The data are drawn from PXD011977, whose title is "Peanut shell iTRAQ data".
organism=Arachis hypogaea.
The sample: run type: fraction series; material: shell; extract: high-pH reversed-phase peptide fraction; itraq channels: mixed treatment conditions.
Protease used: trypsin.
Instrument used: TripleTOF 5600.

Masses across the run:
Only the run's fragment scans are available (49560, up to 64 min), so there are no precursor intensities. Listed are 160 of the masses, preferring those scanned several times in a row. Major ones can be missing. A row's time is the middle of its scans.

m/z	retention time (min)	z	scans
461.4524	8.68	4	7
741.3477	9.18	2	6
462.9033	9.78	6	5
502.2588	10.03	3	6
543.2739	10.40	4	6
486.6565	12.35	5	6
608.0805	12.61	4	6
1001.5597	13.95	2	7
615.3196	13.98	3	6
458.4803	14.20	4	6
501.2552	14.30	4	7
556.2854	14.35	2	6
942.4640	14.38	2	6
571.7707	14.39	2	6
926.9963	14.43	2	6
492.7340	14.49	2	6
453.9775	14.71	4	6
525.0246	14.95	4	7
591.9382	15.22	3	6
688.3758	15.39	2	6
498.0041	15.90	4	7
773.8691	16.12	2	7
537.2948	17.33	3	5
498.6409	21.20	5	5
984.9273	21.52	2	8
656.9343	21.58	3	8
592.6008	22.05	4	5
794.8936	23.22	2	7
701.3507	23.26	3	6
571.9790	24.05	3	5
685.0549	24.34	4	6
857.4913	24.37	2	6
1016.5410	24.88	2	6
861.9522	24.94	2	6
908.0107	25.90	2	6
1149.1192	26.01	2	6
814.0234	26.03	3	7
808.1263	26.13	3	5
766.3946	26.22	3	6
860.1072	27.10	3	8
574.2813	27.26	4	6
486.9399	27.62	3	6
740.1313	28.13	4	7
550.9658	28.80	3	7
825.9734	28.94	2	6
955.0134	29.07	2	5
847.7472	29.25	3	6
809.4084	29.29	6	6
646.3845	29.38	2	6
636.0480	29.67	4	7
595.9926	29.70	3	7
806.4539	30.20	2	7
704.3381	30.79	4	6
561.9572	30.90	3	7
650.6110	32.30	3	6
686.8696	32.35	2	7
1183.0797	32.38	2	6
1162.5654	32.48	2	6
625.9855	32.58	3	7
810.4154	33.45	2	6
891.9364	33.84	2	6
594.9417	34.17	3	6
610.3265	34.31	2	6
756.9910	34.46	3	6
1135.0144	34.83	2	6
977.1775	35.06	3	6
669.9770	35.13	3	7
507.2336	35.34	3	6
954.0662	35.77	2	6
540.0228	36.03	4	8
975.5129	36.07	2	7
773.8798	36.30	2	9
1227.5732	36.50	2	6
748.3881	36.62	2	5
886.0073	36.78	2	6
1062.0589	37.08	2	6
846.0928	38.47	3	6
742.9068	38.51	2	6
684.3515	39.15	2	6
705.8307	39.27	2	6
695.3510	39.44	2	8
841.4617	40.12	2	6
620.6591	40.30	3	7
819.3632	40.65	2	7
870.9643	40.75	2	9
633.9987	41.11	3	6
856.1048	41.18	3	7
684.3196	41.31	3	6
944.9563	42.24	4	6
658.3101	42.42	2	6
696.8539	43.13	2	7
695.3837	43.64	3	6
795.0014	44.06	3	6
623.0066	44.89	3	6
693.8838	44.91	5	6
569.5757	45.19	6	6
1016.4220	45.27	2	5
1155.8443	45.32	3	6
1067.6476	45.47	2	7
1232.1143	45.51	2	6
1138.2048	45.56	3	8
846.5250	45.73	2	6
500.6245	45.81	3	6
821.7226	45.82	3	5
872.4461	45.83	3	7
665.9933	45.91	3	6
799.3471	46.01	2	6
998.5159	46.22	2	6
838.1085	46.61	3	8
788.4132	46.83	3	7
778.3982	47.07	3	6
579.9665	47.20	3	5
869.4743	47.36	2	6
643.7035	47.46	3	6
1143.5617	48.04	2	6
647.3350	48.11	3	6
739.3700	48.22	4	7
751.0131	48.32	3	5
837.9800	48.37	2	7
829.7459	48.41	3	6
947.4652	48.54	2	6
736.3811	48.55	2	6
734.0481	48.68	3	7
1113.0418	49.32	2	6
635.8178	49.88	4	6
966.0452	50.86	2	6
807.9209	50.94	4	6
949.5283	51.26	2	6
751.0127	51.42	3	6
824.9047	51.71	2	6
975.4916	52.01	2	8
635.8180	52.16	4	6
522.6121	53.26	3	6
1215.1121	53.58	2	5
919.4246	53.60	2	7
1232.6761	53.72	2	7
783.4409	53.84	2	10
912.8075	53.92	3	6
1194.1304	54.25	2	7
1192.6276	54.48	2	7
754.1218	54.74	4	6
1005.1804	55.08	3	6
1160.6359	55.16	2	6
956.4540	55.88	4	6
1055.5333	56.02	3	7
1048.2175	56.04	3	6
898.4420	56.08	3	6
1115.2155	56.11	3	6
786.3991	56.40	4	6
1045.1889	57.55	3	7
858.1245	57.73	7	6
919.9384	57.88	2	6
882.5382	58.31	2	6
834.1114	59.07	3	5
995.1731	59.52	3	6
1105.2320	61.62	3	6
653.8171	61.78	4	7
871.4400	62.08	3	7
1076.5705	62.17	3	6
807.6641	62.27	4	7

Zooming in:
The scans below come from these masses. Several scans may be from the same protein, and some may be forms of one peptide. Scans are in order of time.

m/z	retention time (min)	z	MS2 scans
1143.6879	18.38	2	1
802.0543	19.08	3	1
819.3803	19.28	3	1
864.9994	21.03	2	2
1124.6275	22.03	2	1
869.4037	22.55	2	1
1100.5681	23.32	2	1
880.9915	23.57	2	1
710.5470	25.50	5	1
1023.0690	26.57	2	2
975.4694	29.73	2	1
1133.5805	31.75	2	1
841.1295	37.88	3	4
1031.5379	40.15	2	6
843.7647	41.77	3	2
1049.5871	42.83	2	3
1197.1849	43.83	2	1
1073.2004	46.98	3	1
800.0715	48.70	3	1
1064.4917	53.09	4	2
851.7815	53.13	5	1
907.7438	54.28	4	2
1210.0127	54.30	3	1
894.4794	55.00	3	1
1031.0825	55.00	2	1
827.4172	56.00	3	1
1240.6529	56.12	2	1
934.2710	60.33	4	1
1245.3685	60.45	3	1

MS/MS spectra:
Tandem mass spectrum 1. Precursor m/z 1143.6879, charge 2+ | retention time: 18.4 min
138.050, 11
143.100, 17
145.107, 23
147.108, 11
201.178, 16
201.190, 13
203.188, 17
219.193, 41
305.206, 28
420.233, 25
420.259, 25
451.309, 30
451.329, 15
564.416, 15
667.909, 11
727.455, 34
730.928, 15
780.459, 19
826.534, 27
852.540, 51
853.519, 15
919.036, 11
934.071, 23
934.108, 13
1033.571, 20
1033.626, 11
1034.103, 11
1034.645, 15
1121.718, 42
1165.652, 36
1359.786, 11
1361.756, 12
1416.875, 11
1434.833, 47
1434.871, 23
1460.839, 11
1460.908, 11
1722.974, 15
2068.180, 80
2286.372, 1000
What each peak is: [(2286.372, "prec"), (852.540, "b2"), (1434.833, "y10"), (1121.718, "y7"), (1165.652, "b5"), (727.455, "y3"), (451.309, "y1"), (305.206, "whole tag"), (826.534, "y4"), (420.233, "b1"), (934.071, "y11^2+"), (780.459, "b9^2+"), (1722.974, "b10"), (730.928, "b8^2+"), (1361.756, "b7"), (1460.839, "b8")]
Best candidate: [iTRAQ8plex]-DK[iTRAQ8plex]PSEPVVVYLK[iTRAQ8plex]
Certainty: 0.99
Protein: a variant or close relative of C2H2-type domain-containing protein (Ahy_A08g039428, A0A445BWA0)

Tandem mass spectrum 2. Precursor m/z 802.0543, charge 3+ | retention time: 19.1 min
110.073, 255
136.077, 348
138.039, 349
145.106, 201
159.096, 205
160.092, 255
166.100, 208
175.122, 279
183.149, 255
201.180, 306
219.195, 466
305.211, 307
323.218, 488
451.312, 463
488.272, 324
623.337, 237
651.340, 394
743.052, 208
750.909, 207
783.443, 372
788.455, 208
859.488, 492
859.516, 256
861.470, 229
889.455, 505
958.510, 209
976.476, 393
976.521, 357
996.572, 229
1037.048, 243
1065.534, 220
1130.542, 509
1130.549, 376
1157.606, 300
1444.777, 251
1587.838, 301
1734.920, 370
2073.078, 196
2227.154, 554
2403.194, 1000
What each peak is: [(859.488, "y9"), (305.211, "whole tag"), (175.122, "y1"), (110.073, "H immonium"), (996.572, "y10"), (788.455, "y8")]
Best candidate: [iTRAQ8plex]-TETSPEDVGGMHAASGILTAR
Certainty: 0.60
Other candidates: [iTRAQ8plex]-PNPTM[Oxidation]DQSSSEATMRK[iTRAQ8plex] (0.15); something unlisted (0.25)
More than one sequence is compatible with the scan.
Protein: pyruvate, phosphate dikinase (Ahy_B01g055796, A0A445AX59), if the peptide is right

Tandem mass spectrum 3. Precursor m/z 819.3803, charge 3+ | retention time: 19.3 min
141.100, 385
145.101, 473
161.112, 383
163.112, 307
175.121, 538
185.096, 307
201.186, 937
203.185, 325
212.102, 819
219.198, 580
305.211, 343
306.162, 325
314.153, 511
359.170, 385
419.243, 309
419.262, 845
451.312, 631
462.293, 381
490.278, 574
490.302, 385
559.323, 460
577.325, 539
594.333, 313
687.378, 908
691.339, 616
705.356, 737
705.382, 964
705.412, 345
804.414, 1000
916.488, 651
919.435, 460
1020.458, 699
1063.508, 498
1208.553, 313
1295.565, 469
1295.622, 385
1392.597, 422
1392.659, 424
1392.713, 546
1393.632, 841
What each peak is: [(804.414, "y6"), (705.382, "b4"), (687.378, "b4-H2O"), (419.262, "b1"), (212.102, "internal PN"), (1020.458, "y8"), (916.488, "b6"), (691.339, "y5"), (577.325, "b3"), (175.121, "y1"), (1063.508, "b7"), (1295.565, "y11"), (559.323, "b3-H2O"), (919.435, "y7"), (1392.659, "y12"), (359.170, "internal PNF"), (490.302, "b2"), (462.293, "a2"), (305.211, "whole tag"), (306.162, "y2"), (1208.553, "y10"), (185.096, "internal PS")]
Best candidate: [iTRAQ8plex]-NASQPNFPSSTTDLQEQMR selected as M+1
Certainty: 0.98
Protein: Uncharacterized protein (Ahy_A03g015726, A0A445E1B4)

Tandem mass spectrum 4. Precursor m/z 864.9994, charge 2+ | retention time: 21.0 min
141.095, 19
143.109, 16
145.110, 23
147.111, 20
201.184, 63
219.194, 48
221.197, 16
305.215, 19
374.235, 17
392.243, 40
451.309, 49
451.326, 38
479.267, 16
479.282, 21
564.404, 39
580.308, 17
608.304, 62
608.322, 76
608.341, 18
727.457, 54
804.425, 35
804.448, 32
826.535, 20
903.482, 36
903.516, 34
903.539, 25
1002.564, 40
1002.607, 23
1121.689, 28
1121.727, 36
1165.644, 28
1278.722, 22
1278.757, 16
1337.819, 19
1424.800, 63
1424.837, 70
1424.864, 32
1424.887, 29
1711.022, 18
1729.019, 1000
What each peak is: [(608.322, "b3"), (727.457, "y3"), (1002.564, "b7"), (392.243, "b1"), (564.404, "y2"), (451.326, "y1"), (1121.727, "y7"), (903.516, "b6"), (804.448, "b5"), (1165.644, "b8"), (1278.722, "b9"), (479.282, "b2"), (826.535, "y4"), (305.215, "whole tag"), (1337.819, "y9"), (580.308, "a3")]
Best candidate: [iTRAQ8plex]-SSEPVVVYLK[iTRAQ8plex]
Certainty: 0.99
Protein: C2H2-type domain-containing protein (Ahy_A08g039428, A0A445BWA0)

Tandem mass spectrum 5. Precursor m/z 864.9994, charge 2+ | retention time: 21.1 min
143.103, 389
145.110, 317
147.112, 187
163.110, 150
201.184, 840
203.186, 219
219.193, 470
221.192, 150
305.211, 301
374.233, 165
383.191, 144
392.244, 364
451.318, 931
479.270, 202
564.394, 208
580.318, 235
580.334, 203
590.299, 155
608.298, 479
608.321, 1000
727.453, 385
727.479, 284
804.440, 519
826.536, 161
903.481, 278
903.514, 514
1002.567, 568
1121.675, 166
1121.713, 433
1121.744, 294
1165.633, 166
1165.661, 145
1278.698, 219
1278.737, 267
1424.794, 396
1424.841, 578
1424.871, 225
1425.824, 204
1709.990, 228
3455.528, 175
The same precursor as scan 4 and at about the same time. Shared peaks include that scan's b7, b8, b9, y1, y2, y3, y4 and y7.
What each peak is: [(608.321, "b3"), (451.318, "y1"), (1002.567, "b7"), (804.440, "b5"), (903.514, "b6"), (1121.713, "y7"), (727.453, "y3"), (392.244, "b1"), (305.211, "whole tag"), (1278.737, "b9"), (580.318, "a3"), (564.394, "y2"), (479.270, "b2"), (1165.633, "b8"), (826.536, "y4"), (590.299, "b3-H2O")]
Best candidate: [iTRAQ8plex]-SSEPVVVYLK[iTRAQ8plex]
Certainty: 0.99
Protein: C2H2-type domain-containing protein (Ahy_A08g039428, A0A445BWA0)

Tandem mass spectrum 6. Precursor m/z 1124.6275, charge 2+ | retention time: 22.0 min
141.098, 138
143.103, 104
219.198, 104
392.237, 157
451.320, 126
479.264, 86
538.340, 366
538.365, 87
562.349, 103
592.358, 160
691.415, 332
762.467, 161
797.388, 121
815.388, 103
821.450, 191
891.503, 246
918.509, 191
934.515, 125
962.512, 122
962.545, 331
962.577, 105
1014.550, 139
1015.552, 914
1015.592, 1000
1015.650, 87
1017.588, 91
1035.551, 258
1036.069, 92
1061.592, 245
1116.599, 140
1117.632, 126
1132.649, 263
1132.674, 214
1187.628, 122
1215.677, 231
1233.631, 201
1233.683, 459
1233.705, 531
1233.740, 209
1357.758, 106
What each peak is: [(1015.592, "y7"), (1233.705, "b10"), (538.340, "y2"), (691.415, "b4"), (962.545, "b7"), (1132.649, "b9"), (891.503, "b6"), (1061.592, "b8"), (1215.677, "b10-H2O"), (821.450, "y5"), (918.509, "y6"), (762.467, "b5"), (592.358, "b3"), (392.237, "b1"), (1116.599, "y8"), (451.320, "y1"), (1187.628, "y9"), (1357.758, "y11"), (479.264, "b2")]
Best candidate: [iTRAQ8plex]-SSLVAEAVATPPPADSK[iTRAQ8plex]
Certainty: 0.99
Protein: Translation elongation factor EF1B beta/delta subunit guanine nucleotide exchange domain-containing protein (Ahy_B09g095099, A0A444XCY9)

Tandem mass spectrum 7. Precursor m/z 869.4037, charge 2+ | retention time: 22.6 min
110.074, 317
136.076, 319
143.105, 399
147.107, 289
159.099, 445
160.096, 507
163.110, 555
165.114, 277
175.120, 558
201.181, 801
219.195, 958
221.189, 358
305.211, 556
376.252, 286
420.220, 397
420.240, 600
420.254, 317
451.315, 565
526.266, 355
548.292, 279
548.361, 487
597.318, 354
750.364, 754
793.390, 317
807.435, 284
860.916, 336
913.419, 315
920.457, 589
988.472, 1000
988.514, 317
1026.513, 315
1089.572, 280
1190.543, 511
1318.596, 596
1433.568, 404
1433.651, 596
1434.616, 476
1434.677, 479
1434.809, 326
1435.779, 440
What each peak is: [(988.472, "y7"), (750.364, "b4"), (420.240, "b1"), (1318.596, "y10"), (175.120, "y1"), (305.211, "whole tag"), (1190.543, "y9"), (526.266, "y4"), (860.916, "prec-NH3^2+"), (136.076, "Y immonium"), (913.419, "b5"), (1026.513, "b6"), (807.435, "y6-H2O"), (548.292, "b2")]
Best candidate: [iTRAQ8plex]-DQSDYLWYSTR
Certainty: 0.99
Protein: Beta-galactosidase (Ahy_B03g068786, A0A445AAT1)

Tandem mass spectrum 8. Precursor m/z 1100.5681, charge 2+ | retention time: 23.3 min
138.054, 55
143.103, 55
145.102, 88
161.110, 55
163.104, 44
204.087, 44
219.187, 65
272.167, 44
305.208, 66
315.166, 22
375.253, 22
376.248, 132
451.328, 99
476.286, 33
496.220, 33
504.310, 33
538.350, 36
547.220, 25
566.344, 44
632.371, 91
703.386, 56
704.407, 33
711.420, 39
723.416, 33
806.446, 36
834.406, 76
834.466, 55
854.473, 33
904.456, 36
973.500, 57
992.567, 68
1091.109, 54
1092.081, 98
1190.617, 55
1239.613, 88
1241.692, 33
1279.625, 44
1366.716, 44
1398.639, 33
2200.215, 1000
What each peak is: [(376.248, "b1"), (451.328, "y1"), (1092.081, "prec-NH3^2+"), (632.371, "b3"), (992.567, "y6"), (305.208, "whole tag"), (703.386, "b4"), (834.466, "b5"), (1190.617, "b9-H2O"), (1366.716, "y10"), (566.344, "y2"), (806.446, "a5"), (904.456, "b6-NH3"), (504.310, "b2")]
Best candidate: [iTRAQ8plex]-AQQAMSSLSPESLDK[iTRAQ8plex]
Certainty: 0.99
Protein: Uncharacterized protein (Ahy_A03g015726, A0A445E1B4)

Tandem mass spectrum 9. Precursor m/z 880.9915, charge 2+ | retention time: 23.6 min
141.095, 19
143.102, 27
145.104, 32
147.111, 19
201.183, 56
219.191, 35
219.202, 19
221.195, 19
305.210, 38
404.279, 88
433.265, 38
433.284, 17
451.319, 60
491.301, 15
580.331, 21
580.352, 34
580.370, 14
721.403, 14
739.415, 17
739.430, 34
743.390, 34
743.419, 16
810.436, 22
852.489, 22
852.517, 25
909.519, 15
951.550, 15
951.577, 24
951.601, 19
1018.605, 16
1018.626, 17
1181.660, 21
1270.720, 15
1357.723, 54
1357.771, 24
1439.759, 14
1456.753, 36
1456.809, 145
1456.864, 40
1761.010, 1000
What each peak is: [(1761.010, "prec"), (404.279, "b1"), (451.319, "y1"), (305.210, "whole tag"), (580.352, "y2"), (739.430, "b4"), (852.517, "b5"), (1357.771, "y9"), (951.577, "b6"), (810.436, "y4"), (1181.660, "b8"), (909.519, "y5"), (491.301, "b2"), (1270.720, "y8"), (721.403, "b4-H2O")]
Best candidate: [iTRAQ8plex]-VSTFIVTEEK[iTRAQ8plex]
Certainty: 0.99
Protein: Plasma membrane-associated cation-binding protein (Ahy_B04g070361, A0A444ZGE9)

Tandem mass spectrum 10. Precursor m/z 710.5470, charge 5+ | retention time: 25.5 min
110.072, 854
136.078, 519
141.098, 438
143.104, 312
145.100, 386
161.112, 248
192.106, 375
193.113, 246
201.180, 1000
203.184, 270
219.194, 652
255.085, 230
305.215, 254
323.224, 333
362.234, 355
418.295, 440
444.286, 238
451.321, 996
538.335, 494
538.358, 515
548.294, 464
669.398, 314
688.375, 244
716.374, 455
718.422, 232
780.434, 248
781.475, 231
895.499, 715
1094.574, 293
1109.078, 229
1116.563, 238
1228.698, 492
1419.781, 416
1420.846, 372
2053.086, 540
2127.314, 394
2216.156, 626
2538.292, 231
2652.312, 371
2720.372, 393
What each peak is: nothing assigned
Best candidate: unknown

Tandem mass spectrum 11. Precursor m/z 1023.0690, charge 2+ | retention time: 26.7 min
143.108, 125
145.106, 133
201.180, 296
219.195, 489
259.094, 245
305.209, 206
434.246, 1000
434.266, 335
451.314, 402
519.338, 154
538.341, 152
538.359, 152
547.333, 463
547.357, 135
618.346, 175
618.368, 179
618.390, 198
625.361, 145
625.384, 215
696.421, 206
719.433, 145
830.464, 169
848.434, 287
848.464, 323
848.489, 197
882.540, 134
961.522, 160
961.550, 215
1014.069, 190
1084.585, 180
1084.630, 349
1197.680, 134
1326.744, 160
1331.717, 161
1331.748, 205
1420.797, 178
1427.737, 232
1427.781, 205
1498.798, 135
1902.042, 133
What each peak is: [(434.246, "b1"), (547.333, "b2"), (451.314, "y1"), (1084.630, "y8"), (848.464, "b5"), (625.384, "y3"), (961.550, "b6"), (305.209, "whole tag"), (696.421, "y4"), (1331.748, "b10-H2O"), (1427.781, "y11"), (1014.069, "prec-H2O^2+"), (618.368, "b3"), (1420.797, "b11"), (830.464, "b5-H2O"), (1326.744, "y10"), (519.338, "a2"), (538.359, "y2"), (719.433, "b4"), (1498.798, "y12"), (882.540, "y6"), (1197.680, "y9")]
Best candidate: [iTRAQ8plex]-EIATEITTSVASSK[iTRAQ8plex]
Certainty: 0.99
Protein: Alpha-mannosidase (Ahy_B08g089041, A0A444XWI3)

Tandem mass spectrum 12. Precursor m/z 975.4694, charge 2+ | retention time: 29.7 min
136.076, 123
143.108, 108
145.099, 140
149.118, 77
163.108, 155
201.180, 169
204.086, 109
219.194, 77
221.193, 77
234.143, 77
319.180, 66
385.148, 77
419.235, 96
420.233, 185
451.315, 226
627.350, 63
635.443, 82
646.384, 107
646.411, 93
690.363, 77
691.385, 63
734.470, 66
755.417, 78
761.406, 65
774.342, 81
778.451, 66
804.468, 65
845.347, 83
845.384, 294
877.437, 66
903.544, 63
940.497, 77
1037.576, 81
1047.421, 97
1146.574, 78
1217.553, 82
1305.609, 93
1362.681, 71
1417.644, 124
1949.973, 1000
What each peak is: [(1949.973, "prec"), (845.384, "y7"), (420.233, "b1"), (1417.644, "y13"), (136.076, "Y immonium"), (1047.421, "y9"), (646.411, "b3"), (1217.553, "y11"), (774.342, "y6"), (319.180, "y3"), (804.468, "b5"), (903.544, "b6")]
Best candidate: [iTRAQ8plex]-DILSAVSN[Deamidated]AYEYSGR
Certainty: 0.98
Protein: UDENN domain-containing protein (Ahy_B03g065924, A0A445A2X0)

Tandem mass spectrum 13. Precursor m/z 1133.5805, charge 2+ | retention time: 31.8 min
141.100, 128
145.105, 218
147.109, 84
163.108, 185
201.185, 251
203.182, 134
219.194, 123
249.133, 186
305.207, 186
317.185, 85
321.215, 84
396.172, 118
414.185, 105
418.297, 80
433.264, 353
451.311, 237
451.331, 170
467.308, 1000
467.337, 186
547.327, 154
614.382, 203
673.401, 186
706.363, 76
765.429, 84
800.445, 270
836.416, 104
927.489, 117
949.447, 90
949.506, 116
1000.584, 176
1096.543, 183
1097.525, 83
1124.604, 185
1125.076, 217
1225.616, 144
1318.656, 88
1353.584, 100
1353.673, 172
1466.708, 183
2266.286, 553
What each peak is: [(433.264, "b1"), (800.445, "y4"), (451.311, "y1"), (1125.076, "prec-NH3^2+"), (614.382, "y2"), (1124.604, "prec-H2O^2+"), (1096.543, "b6"), (1466.708, "b9"), (1353.673, "b8"), (547.327, "b2"), (1225.616, "b7"), (836.416, "b4"), (949.447, "b5")]
Best candidate: [iTRAQ8plex]-QNC[Carbamidomethyl]ELFEQLGEYK[iTRAQ8plex]
Certainty: 0.99
Protein: Albumin (ALB, P02768, Homo sapiens), a common contaminant

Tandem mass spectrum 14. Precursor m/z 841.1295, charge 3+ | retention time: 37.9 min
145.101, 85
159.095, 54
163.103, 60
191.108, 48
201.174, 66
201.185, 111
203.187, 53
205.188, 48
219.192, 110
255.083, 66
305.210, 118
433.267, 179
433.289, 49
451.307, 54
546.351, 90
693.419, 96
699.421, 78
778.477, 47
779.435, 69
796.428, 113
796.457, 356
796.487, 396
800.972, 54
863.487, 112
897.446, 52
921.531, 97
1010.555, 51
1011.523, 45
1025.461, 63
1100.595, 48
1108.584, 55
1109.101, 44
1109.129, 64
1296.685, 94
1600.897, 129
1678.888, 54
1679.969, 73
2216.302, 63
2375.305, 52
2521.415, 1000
What each peak is: [(2521.415, "prec"), (796.457, "y7"), (433.267, "b1"), (1600.897, "y11"), (305.210, "whole tag"), (863.487, "b9^2+"), (921.531, "b5"), (693.419, "b3"), (546.351, "b2"), (699.421, "y6"), (779.435, "y7-NH3")]
Best candidate: [iTRAQ8plex]-QLFIDGEWK[iTRAQ8plex]PPILSNR
Certainty: 0.90
Protein: aminobutyraldehyde dehydrogenase (Ahy_A01g001790, A0A445EPG6)

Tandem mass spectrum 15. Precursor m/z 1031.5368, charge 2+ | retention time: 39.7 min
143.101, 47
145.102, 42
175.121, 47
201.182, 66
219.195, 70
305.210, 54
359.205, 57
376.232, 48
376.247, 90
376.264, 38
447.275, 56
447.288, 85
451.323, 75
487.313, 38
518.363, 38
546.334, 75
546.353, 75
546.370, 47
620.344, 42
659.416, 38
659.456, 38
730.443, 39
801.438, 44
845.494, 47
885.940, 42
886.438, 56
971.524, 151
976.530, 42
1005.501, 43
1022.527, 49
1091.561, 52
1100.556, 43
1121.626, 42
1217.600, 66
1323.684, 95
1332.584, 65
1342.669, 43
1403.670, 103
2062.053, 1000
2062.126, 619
What each peak is: [(971.524, "y9"), (1403.670, "y13"), (376.247, "b1"), (447.288, "b2"), (546.353, "b3"), (1217.600, "y11"), (1332.584, "y12"), (305.210, "whole tag"), (1091.561, "b8"), (1022.527, "prec-H2O^2+"), (175.121, "y1"), (845.494, "b6"), (801.438, "y7"), (976.530, "b7"), (518.363, "a3"), (659.456, "b4"), (487.313, "y4")]
Best candidate: [iTRAQ8plex]-AAVLADMDAVGQEAQLR
Certainty: 0.99
Protein: Long-chain-fatty-acid--CoA ligase (Ahy_B05g078614, A0A444Z7I1)

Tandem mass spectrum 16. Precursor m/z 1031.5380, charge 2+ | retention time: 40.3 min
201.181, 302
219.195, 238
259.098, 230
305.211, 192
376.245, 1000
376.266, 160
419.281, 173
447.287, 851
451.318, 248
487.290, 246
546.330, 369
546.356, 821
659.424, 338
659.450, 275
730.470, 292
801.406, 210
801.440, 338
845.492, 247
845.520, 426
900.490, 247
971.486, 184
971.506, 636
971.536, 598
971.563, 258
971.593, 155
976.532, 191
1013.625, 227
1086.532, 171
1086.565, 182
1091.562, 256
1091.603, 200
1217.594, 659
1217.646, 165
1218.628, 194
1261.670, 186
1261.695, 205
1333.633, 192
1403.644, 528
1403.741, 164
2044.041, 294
The same precursor as scan 15. The peaks in common include that scan's b3, b4, b6, b7, b8, y9, y11 and y13.
What each peak is: [(376.245, "b1"), (447.287, "b2"), (546.356, "b3"), (1217.594, "y11"), (971.536, "y9"), (1403.644, "y13"), (730.470, "b5"), (659.450, "b4"), (1091.562, "b8"), (845.492, "b6"), (900.490, "y8"), (487.290, "y4"), (801.406, "y7"), (305.211, "whole tag"), (976.532, "b7"), (1261.670, "b10"), (1086.565, "y10"), (419.281, "a2")]
Best candidate: [iTRAQ8plex]-AAVLADMDAVGQEAQLR
Certainty: 0.99
Protein: Long-chain-fatty-acid--CoA ligase (Ahy_B05g078614, A0A444Z7I1)

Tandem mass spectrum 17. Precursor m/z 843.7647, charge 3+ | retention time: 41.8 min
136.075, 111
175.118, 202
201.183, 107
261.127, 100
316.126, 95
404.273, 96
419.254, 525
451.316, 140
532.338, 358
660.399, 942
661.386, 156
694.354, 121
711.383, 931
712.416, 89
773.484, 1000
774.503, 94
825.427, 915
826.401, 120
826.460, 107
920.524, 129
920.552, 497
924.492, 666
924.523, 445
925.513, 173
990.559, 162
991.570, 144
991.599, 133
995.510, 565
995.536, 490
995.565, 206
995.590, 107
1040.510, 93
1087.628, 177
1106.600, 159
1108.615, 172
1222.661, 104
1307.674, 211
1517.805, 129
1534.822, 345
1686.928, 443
What each peak is: [(773.484, "b4"), (660.399, "b3"), (711.383, "y5"), (825.427, "y6"), (924.492, "y7"), (419.254, "b1"), (920.552, "b5"), (995.536, "y8"), (1686.928, "b13-H2O"), (532.338, "b2"), (1534.822, "b11"), (1307.674, "b9"), (175.118, "y1"), (1108.615, "y9"), (1106.600, "b7"), (991.599, "b6"), (1517.805, "b11-NH3"), (694.354, "y5-NH3"), (136.075, "Y immonium"), (1222.661, "y10"), (261.127, "internal PY"), (316.126, "internal NSN")]
Best candidate: [iTRAQ8plex]-NIQIFADNSNLAVNPYYIR
Certainty: 0.99
Protein: Nicalin (Ahy_B03g068667, A0A445AAF9)

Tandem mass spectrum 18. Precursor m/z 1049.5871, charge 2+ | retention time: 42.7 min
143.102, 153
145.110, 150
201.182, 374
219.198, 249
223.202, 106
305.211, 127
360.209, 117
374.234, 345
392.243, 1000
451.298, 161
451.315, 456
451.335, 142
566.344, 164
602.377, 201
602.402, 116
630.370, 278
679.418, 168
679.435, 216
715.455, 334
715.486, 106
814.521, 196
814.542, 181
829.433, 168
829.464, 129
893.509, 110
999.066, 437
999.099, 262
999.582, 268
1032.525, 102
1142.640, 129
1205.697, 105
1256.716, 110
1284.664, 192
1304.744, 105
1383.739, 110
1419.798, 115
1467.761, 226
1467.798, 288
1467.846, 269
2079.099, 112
What each peak is: [(392.243, "b1"), (451.315, "y1"), (715.455, "b4"), (679.435, "y3"), (602.377, "b3"), (1284.664, "y8"), (814.542, "b5"), (566.344, "y2"), (305.211, "whole tag"), (1419.798, "b10"), (1383.739, "y9"), (893.509, "y5"), (1304.744, "b9"), (1205.697, "b8")]
Best candidate: [iTRAQ8plex]-SPIIVFEDVDLDK[iTRAQ8plex]
Certainty: 0.99
Protein: aminobutyraldehyde dehydrogenase (Ahy_A01g001790, A0A445EPG6)

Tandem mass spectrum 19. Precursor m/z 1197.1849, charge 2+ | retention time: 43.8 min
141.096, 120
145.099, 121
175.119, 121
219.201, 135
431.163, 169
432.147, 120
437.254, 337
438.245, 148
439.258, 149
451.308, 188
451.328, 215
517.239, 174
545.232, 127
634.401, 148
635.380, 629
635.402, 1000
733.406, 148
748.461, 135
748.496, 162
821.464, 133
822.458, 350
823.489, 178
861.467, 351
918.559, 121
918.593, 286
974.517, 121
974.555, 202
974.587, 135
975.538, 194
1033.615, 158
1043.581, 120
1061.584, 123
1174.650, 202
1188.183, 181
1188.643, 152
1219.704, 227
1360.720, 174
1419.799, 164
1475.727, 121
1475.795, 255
What each peak is: [(635.402, "y3"), (861.467, "b5"), (822.458, "y12-NH3^2+"), (918.593, "y6"), (1475.795, "b10"), (1219.704, "y8"), (451.328, "y1"), (974.555, "b6"), (1174.650, "b8"), (1188.183, "prec-H2O^2+"), (1360.720, "b9"), (1419.799, "y10"), (748.496, "y4"), (1033.615, "y7"), (1188.643, "prec-NH3^2+"), (733.406, "b4"), (1061.584, "b7"), (1043.581, "b7-H2O")]
Best candidate: [iTRAQ8plex]-NSLNQISLWDGIIPSK[iTRAQ8plex]
Certainty: 0.99
Protein: Signal peptidase complex subunit 3 (Ahy_A06g027416, A0A445CNK8)

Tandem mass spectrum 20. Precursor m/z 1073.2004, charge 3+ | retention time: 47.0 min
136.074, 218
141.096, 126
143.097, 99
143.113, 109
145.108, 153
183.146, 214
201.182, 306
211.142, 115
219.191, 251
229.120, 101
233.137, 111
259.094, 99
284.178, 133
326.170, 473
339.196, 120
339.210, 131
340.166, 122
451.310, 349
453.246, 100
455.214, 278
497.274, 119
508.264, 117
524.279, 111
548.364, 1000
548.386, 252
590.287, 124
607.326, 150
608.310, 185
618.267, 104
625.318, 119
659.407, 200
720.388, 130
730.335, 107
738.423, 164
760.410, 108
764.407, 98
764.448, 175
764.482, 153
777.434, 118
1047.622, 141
What each peak is: [(548.364, "y2"), (326.170, "internal PID"), (451.310, "y1"), (455.214, "internal PIDE"), (136.074, "Y immonium"), (183.146, "internal PL-CO"), (659.407, "y3-H2O"), (608.310, "b7-NH3"), (764.448, "y4"), (738.423, "b8"), (607.326, "b7-H2O"), (1047.622, "y7"), (339.210, "y3^2+"), (720.388, "b8-H2O"), (339.196, "internal PLQ"), (625.318, "b7"), (497.274, "b6"), (211.142, "internal PL"), (618.267, "internal PIDEY"), (229.120, "internal ID")]
Best candidate: TAGGPLQITSYDYDAPIDEYGLLSEPK[iTRAQ8plex]
Certainty: 0.90
Protein: Beta-galactosidase (Ahy_B03g068786, A0A445AAT1)

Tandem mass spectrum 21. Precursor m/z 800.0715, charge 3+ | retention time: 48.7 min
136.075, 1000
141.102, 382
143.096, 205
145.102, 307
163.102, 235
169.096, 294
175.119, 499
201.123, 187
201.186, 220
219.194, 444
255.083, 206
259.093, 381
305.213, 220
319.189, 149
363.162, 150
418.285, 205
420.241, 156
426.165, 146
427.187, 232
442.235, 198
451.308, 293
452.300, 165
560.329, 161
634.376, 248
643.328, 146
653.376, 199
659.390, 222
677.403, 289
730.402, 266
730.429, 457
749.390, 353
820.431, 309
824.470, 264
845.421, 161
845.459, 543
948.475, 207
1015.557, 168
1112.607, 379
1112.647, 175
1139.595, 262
What each peak is: nothing assigned
Best candidate: none found

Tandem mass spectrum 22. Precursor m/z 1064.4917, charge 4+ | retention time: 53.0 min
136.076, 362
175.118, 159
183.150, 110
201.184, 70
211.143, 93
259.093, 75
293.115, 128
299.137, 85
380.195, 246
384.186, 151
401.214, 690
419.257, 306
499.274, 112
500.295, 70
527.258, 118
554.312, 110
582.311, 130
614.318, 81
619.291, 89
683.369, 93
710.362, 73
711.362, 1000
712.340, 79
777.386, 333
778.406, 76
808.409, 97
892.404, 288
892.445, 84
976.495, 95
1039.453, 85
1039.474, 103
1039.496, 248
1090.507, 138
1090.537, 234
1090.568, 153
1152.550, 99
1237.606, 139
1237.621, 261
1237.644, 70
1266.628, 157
What each peak is: [(711.362, "b3"), (401.214, "y3"), (136.076, "Y immonium"), (777.386, "y6"), (419.257, "b1"), (892.404, "y7"), (1237.621, "b8"), (380.195, "y6-H2O^2+"), (1090.537, "b7"), (175.118, "y1"), (1266.628, "y10"), (384.186, "y3-NH3"), (582.311, "b2"), (293.115, "internal YE"), (527.258, "internal PPANF"), (554.312, "a2"), (183.150, "internal PI-CO"), (1039.474, "y8"), (1152.550, "y9"), (808.409, "b4"), (976.495, "b6"), (683.369, "a3"), (211.143, "internal PI"), (614.318, "y5"), (500.295, "y4")]
Best candidate: [iTRAQ8plex]-NYEPPANFYYEVNDDSPIVQDDVNLFDYNVPER
Certainty: 0.99
Protein: Alpha-mannosidase (Ahy_B08g089041, A0A444XWI3)

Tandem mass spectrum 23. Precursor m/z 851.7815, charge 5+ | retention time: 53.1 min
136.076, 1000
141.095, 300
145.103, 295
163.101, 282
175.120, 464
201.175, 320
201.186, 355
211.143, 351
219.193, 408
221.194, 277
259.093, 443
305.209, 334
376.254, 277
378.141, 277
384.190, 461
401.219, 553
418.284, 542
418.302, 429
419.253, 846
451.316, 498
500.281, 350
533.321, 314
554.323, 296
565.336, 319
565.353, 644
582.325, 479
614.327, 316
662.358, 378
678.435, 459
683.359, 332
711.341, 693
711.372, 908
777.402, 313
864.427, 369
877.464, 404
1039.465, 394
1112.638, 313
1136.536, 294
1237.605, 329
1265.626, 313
The same neutral mass as scan 22, at another charge and at about the same time. The peaks in common include that scan's b2, b3, b8, y1, y3, y5, y6 and y8.
What each peak is: [(136.076, "Y immonium"), (711.372, "b3"), (419.253, "b1"), (401.219, "y3"), (582.325, "b2"), (175.120, "y1"), (384.190, "y3-NH3"), (1039.465, "y8"), (211.143, "internal PI"), (500.281, "y4"), (683.359, "y11^2+"), (1237.605, "b8"), (614.327, "y5"), (777.402, "y6"), (554.323, "a2")]
Best candidate: [iTRAQ8plex]-NYEPPANFYYEVNDDSPIVQDDVNLFDYNVPER
Certainty: 0.90
Protein: Alpha-mannosidase (Ahy_B08g089041, A0A444XWI3)

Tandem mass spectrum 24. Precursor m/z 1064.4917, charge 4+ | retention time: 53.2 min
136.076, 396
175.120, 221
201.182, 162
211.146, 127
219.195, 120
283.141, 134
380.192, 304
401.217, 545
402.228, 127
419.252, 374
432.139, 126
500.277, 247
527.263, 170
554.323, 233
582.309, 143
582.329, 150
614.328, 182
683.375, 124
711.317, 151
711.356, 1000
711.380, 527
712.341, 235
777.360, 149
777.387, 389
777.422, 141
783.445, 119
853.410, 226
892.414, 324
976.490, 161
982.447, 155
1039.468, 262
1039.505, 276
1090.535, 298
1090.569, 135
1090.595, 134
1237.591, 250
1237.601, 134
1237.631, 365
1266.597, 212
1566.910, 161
The same precursor as scan 22 and at about the same time. Shared peaks include scan 22's b7, b8, y1, y3, y5, y6, y7 and y8.
What each peak is: [(711.356, "b3"), (401.217, "y3"), (136.076, "Y immonium"), (777.387, "y6"), (419.252, "b1"), (892.414, "y7"), (380.192, "y6-H2O^2+"), (1090.535, "b7"), (1039.468, "y8"), (500.277, "y4"), (554.323, "a2"), (853.410, "y14-H2O^2+"), (175.120, "y1"), (1266.597, "y10"), (614.328, "y5"), (527.263, "internal PPANF"), (976.490, "b6"), (582.309, "b2"), (1237.601, "b8"), (283.141, "internal PAN"), (211.146, "internal PI"), (683.375, "a3")]
Best candidate: [iTRAQ8plex]-NYEPPANFYYEVNDDSPIVQDDVNLFDYNVPER
Certainty: 0.90
Protein: Alpha-mannosidase (Ahy_B08g089041, A0A444XWI3)

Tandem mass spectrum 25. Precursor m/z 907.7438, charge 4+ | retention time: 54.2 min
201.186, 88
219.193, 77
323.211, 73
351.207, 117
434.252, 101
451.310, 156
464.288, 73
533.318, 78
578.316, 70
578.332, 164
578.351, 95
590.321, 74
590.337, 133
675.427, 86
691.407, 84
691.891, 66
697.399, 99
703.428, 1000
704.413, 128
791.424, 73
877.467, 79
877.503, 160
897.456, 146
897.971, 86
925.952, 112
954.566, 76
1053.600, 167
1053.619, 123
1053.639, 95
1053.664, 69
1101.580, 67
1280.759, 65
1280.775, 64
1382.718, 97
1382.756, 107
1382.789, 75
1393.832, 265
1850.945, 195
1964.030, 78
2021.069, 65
What each peak is: [(703.428, "b4"), (1393.832, "b11"), (1850.945, "y16"), (578.332, "internal PPGVLN"), (877.503, "y5"), (451.310, "y1"), (897.456, "y15^2+"), (590.337, "b3"), (1053.619, "b8"), (351.207, "internal PPGV"), (925.952, "y16^2+"), (1382.756, "y10"), (434.252, "b1"), (897.971, "y15^2+ 13C"), (675.427, "a4"), (533.318, "b2"), (1964.030, "y17"), (954.566, "b7"), (791.424, "y13^2+"), (464.288, "internal PPGVL"), (578.316, "y8-NH3^2+"), (1101.580, "y7"), (691.891, "y10^2+"), (2021.069, "y18"), (1280.759, "b10")]
Best candidate: [iTRAQ8plex]-EVGLPPGVLNILTGLGPDAGAPLASHPDVDK[iTRAQ8plex]
Certainty: 0.99
Protein: aminobutyraldehyde dehydrogenase (Ahy_A01g001790, A0A445EPG6)

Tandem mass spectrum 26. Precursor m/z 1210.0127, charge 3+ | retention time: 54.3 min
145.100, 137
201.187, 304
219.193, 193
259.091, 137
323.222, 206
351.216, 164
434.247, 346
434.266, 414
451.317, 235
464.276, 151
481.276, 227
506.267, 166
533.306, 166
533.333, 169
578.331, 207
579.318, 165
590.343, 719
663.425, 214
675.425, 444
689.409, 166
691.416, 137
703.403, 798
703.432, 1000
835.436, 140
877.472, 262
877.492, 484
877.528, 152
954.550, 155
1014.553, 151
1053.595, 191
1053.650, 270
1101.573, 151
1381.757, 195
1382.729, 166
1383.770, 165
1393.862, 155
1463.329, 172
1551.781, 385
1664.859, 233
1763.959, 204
Same neutral mass as scan 25, at another charge and at about the same time. Shared peaks include scan 25's b3, b4, b7, b11, y1, y5, y7 and y10.
What each peak is: [(703.432, "b4"), (590.343, "b3"), (877.492, "y5"), (675.425, "a4"), (434.247, "b1"), (1053.650, "b8"), (451.317, "y1"), (481.276, "internal PGVLN"), (578.331, "internal PPGVLN"), (1463.329, "y27^2+"), (533.333, "b2"), (506.267, "internal PLASH"), (1382.729, "y10"), (954.550, "b7"), (1393.862, "b11"), (1101.573, "y7"), (1014.553, "y6")]
Best candidate: [iTRAQ8plex]-EVGLPPGVLNILTGLGPDAGAPLASHPDVDK[iTRAQ8plex]
Certainty: 0.90
Protein: aminobutyraldehyde dehydrogenase (Ahy_A01g001790, A0A445EPG6)

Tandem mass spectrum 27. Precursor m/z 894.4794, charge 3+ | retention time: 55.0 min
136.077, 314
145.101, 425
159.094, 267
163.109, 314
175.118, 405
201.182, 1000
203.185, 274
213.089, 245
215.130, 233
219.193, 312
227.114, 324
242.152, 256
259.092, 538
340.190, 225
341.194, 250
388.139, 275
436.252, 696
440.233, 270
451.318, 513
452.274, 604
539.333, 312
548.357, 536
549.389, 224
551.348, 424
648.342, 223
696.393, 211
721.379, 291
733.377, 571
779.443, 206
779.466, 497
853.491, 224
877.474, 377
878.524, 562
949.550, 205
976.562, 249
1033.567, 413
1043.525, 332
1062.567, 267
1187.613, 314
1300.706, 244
What each peak is: [(436.252, "b1"), (1033.567, "b8"), (175.118, "y1"), (877.474, "b6"), (721.379, "b4"), (159.094, "W immonium"), (976.562, "b7"), (853.491, "y12^2+")]
Best candidate: [iTRAQ8plex]-MLGN[Deamidated]GVVGILAESVNK[iTRAQ8plex]WER
Certainty: 0.85
Other candidates: something unlisted (0.15)
Protein: Uncharacterized protein (Ahy_A01g001768, A0A445EPD7)

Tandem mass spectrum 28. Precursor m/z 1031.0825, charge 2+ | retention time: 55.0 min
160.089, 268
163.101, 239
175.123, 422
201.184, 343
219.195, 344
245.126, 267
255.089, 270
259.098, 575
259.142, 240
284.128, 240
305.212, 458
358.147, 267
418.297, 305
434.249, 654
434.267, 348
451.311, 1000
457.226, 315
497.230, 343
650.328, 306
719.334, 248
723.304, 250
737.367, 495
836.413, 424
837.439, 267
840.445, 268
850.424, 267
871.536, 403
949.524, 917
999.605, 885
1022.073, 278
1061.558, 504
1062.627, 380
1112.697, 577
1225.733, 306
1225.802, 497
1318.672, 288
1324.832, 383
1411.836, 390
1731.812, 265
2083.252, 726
What each peak is: [(949.524, "b6"), (999.605, "y11"), (434.249, "b1"), (1112.697, "y12"), (737.367, "b4"), (305.212, "whole tag"), (836.413, "b5"), (175.123, "y1"), (871.536, "y9"), (1411.836, "y15"), (1324.832, "y14"), (1062.627, "b7"), (650.328, "b3"), (1225.733, "y13"), (1022.073, "prec-H2O^2+"), (719.334, "b4-H2O"), (259.142, "y2-NH3")]
Best candidate: [iTRAQ8plex]-ESESVLLGAAILGAVATR
Certainty: 0.90
Protein: FGGY carbohydrate kinase domain-containing protein (Ahy_A01g001488, A0A445ENE8)

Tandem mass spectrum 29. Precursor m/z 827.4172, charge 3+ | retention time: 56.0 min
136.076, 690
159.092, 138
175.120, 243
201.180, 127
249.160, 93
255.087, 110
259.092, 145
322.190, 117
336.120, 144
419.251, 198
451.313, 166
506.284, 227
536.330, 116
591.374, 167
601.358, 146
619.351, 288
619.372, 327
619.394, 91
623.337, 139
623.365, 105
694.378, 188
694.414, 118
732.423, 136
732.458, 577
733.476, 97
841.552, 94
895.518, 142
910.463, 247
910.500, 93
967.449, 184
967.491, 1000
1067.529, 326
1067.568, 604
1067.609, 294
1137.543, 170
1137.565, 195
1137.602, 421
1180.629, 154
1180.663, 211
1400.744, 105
What each peak is: [(967.491, "y9"), (136.076, "Y immonium"), (1067.568, "b7"), (732.458, "b4"), (1137.602, "y11"), (619.372, "b3"), (910.463, "y8"), (175.120, "y1"), (506.284, "b2"), (1180.663, "b8"), (419.251, "b1"), (694.378, "y6"), (591.374, "a3"), (601.358, "b3-H2O"), (336.120, "internal YGD"), (895.518, "b5"), (623.337, "y5"), (322.190, "y2"), (536.330, "y4"), (1400.744, "b10")]
Best candidate: [iTRAQ8plex]-NSLLYGDLYGIGSEASTIFR
Certainty: 0.99
Protein: Uncharacterized protein (Ahy_A01g001768, A0A445EPD7)

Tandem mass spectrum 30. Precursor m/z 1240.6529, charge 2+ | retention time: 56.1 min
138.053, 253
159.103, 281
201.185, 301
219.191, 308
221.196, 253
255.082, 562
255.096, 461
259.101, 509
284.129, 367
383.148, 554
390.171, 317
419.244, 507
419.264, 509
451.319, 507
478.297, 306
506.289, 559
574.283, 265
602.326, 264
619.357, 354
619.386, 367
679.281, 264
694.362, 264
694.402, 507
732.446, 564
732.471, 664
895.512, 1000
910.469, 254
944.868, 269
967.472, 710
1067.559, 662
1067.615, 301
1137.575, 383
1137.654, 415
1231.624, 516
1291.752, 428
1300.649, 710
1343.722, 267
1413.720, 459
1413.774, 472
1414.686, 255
The same neutral mass as scan 29, in a different charge state and at about the same time. Shared peaks include scan 29's b2, b3, b4, b5, b7, y8 and y9.
What each peak is: [(895.512, "b5"), (967.472, "y9"), (1300.649, "y12"), (1067.559, "b7"), (732.446, "b4"), (506.289, "b2"), (1231.624, "prec-H2O^2+"), (419.264, "b1"), (694.402, "y6"), (1413.720, "y13"), (1137.575, "y11"), (619.386, "b3"), (478.297, "a2"), (1343.722, "b9"), (602.326, "b3-NH3"), (910.469, "y8")]
Best candidate: [iTRAQ8plex]-NSLLYGDLYGIGSEASTIFR
Certainty: 0.99
Protein: Uncharacterized protein (Ahy_A01g001768, A0A445EPD7)

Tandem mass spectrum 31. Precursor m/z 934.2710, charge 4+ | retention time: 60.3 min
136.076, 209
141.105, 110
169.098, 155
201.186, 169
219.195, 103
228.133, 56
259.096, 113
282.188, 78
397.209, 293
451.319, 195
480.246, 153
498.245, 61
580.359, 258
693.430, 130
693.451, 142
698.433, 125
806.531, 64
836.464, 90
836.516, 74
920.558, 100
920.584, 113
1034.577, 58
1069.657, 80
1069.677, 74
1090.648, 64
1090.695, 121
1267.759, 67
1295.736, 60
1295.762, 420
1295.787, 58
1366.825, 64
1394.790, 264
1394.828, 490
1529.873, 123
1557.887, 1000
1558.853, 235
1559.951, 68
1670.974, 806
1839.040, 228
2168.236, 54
What each peak is: [(1557.887, "b11"), (1670.974, "b12"), (1394.828, "b10"), (1295.762, "b9"), (397.209, "internal PALD"), (580.359, "y2"), (1839.040, "b14"), (136.076, "Y immonium"), (451.319, "y1"), (169.098, "internal PA"), (693.451, "y3"), (1090.695, "y7"), (920.584, "y5"), (141.105, "internal PA-CO"), (1069.677, "b7"), (1267.759, "a9"), (1366.825, "a10"), (806.531, "y4"), (228.133, "internal IN"), (2168.236, "b17")]
Best candidate: [iTRAQ8plex]-GVLRPLEPEVYIPALDTIEAYGINLIEK[iTRAQ8plex]
Certainty: 0.90
Protein: Uncharacterized protein (Ahy_A01g001768, A0A445EPD7)

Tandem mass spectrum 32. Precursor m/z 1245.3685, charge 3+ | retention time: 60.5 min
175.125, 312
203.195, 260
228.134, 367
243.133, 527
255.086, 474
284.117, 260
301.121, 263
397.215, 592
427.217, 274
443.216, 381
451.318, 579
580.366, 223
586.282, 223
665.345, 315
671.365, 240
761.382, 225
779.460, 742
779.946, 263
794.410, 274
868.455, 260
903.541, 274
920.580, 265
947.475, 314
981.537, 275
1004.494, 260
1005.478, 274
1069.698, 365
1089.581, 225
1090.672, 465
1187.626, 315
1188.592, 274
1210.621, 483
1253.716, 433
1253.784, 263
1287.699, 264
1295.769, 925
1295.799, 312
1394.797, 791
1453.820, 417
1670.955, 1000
The same neutral mass as scan 31, in a different charge state and at about the same time. Recurring here: scan 31's b7, b9, b10, b12, y1, y2, y5 and y7.
What each peak is: [(1670.955, "b12"), (1295.769, "b9"), (1394.797, "b10"), (779.460, "b11^2+"), (397.215, "internal PALD"), (451.318, "y1"), (243.133, "internal LE"), (1090.672, "y7"), (1253.716, "y8"), (1453.820, "y10"), (228.134, "internal IN"), (1069.698, "b7"), (665.345, "internal PLEPEV"), (903.541, "y5-NH3"), (920.580, "y5"), (580.366, "y2")]
Best candidate: [iTRAQ8plex]-GVLRPLEPEVYIPALDTIEAYGINLIEK[iTRAQ8plex]
Certainty: 0.90
Protein: Uncharacterized protein (Ahy_A01g001768, A0A445EPD7)

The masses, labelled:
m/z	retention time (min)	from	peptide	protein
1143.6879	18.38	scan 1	[iTRAQ8plex]-DK[iTRAQ8plex]PSEPVVVYLK[iTRAQ8plex]	a variant or close relative of C2H2-type domain-containing protein (A0A445BWA0)
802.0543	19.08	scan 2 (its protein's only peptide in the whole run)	[iTRAQ8plex]-TETSPEDVGGMHAASGILTAR (uncertain)	pyruvate, phosphate dikinase (A0A445AX59), if the peptide is right (rests on one peptide)
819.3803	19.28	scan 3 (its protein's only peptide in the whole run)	[iTRAQ8plex]-NASQPNFPSSTTDLQEQMR selected as M+1	Uncharacterized protein (A0A445E1B4) (rests on one peptide)
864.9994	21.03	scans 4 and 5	[iTRAQ8plex]-SSEPVVVYLK[iTRAQ8plex]	C2H2-type domain-containing protein (A0A445BWA0)
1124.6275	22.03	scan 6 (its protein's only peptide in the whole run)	[iTRAQ8plex]-SSLVAEAVATPPPADSK[iTRAQ8plex]	Translation elongation factor EF1B beta/delta subunit guanine nucleotide exchange domain-containing protein (A0A444XCY9) (rests on one peptide)
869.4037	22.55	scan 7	[iTRAQ8plex]-DQSDYLWYSTR	Beta-galactosidase (A0A445AAT1)
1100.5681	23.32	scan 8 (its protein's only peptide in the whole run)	[iTRAQ8plex]-AQQAMSSLSPESLDK[iTRAQ8plex]	Uncharacterized protein (A0A445E1B4) (rests on one peptide)
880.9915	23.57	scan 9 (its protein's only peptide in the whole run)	[iTRAQ8plex]-VSTFIVTEEK[iTRAQ8plex]	Plasma membrane-associated cation-binding protein (A0A444ZGE9) (rests on one peptide)
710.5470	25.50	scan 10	unknown	-
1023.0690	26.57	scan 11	[iTRAQ8plex]-EIATEITTSVASSK[iTRAQ8plex]	Alpha-mannosidase (A0A444XWI3)
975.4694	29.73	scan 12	[iTRAQ8plex]-DILSAVSN[Deamidated]AYEYSGR	UDENN domain-containing protein (A0A445A2X0)
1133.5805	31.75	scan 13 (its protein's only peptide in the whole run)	[iTRAQ8plex]-QNC[Carbamidomethyl]ELFEQLGEYK[iTRAQ8plex]	ALB of Homo sapiens, a contaminant (rests on one peptide)
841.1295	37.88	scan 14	[iTRAQ8plex]-QLFIDGEWK[iTRAQ8plex]PPILSNR	aminobutyraldehyde dehydrogenase (A0A445EPG6)
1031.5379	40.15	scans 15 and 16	[iTRAQ8plex]-AAVLADMDAVGQEAQLR	Long-chain-fatty-acid--CoA ligase (A0A444Z7I1)
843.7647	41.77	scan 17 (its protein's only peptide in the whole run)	[iTRAQ8plex]-NIQIFADNSNLAVNPYYIR	Nicalin (A0A445AAF9) (rests on one peptide)
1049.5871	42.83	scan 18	[iTRAQ8plex]-SPIIVFEDVDLDK[iTRAQ8plex]	aminobutyraldehyde dehydrogenase (A0A445EPG6)
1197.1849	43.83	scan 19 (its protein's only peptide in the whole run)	[iTRAQ8plex]-NSLNQISLWDGIIPSK[iTRAQ8plex]	Signal peptidase complex subunit 3 (A0A445CNK8) (rests on one peptide)
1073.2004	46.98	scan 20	TAGGPLQITSYDYDAPIDEYGLLSEPK[iTRAQ8plex]	Beta-galactosidase (A0A445AAT1)
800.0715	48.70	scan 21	unknown	-
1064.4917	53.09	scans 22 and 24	[iTRAQ8plex]-NYEPPANFYYEVNDDSPIVQDDVNLFDYNVPER	Alpha-mannosidase (A0A444XWI3)
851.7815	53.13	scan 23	[iTRAQ8plex]-NYEPPANFYYEVNDDSPIVQDDVNLFDYNVPER	Alpha-mannosidase (A0A444XWI3)
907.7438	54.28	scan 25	[iTRAQ8plex]-EVGLPPGVLNILTGLGPDAGAPLASHPDVDK[iTRAQ8plex]	aminobutyraldehyde dehydrogenase (A0A445EPG6)
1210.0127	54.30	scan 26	[iTRAQ8plex]-EVGLPPGVLNILTGLGPDAGAPLASHPDVDK[iTRAQ8plex]	aminobutyraldehyde dehydrogenase (A0A445EPG6)
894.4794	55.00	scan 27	[iTRAQ8plex]-MLGN[Deamidated]GVVGILAESVNK[iTRAQ8plex]WER	Uncharacterized protein (A0A445EPD7)
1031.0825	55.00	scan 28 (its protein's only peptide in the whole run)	[iTRAQ8plex]-ESESVLLGAAILGAVATR	FGGY carbohydrate kinase domain-containing protein (A0A445ENE8) (rests on one peptide)
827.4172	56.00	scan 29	[iTRAQ8plex]-NSLLYGDLYGIGSEASTIFR	Uncharacterized protein (A0A445EPD7)
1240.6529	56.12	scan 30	[iTRAQ8plex]-NSLLYGDLYGIGSEASTIFR	Uncharacterized protein (A0A445EPD7)
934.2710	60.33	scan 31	[iTRAQ8plex]-GVLRPLEPEVYIPALDTIEAYGINLIEK[iTRAQ8plex]	Uncharacterized protein (A0A445EPD7)
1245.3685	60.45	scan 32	[iTRAQ8plex]-GVLRPLEPEVYIPALDTIEAYGINLIEK[iTRAQ8plex]	Uncharacterized protein (A0A445EPD7)

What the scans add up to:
- Scans 1, 4 and 5: 2 peptides of C2H2-type domain-containing protein (Ahy_A08g039428, A0A445BWA0) or of its close relatives.
- Scans 3 and 8: 2 peptides of Uncharacterized protein (Ahy_A03g015726, A0A445E1B4). These scans cover residues 463-481 and 524-538 of its 587 residues.
- Scans 7 and 20: 2 peptides of Beta-galactosidase (Ahy_B03g068786, A0A445AAT1). These scans cover residues 410-436 and 606-616 of its 993 residues.
- Scans 11, 22, 23 and 24: 2 peptides of Alpha-mannosidase (Ahy_B08g089041, A0A444XWI3). These scans cover residues 282-314 and 768-781 of its 1055 residues.
- Scans 14, 18, 25 and 26: 3 peptides of aminobutyraldehyde dehydrogenase (Ahy_A01g001790, A0A445EPG6). These scans cover residues 9-24, 203-233 and 265-277 of its 503 residues.
- Scans 27, 29, 30, 31 and 32: 3 peptides of Uncharacterized protein (Ahy_A01g001768, A0A445EPD7). These scans cover residues 64-82, 896-915 and 1107-1134 of its 1136 residues.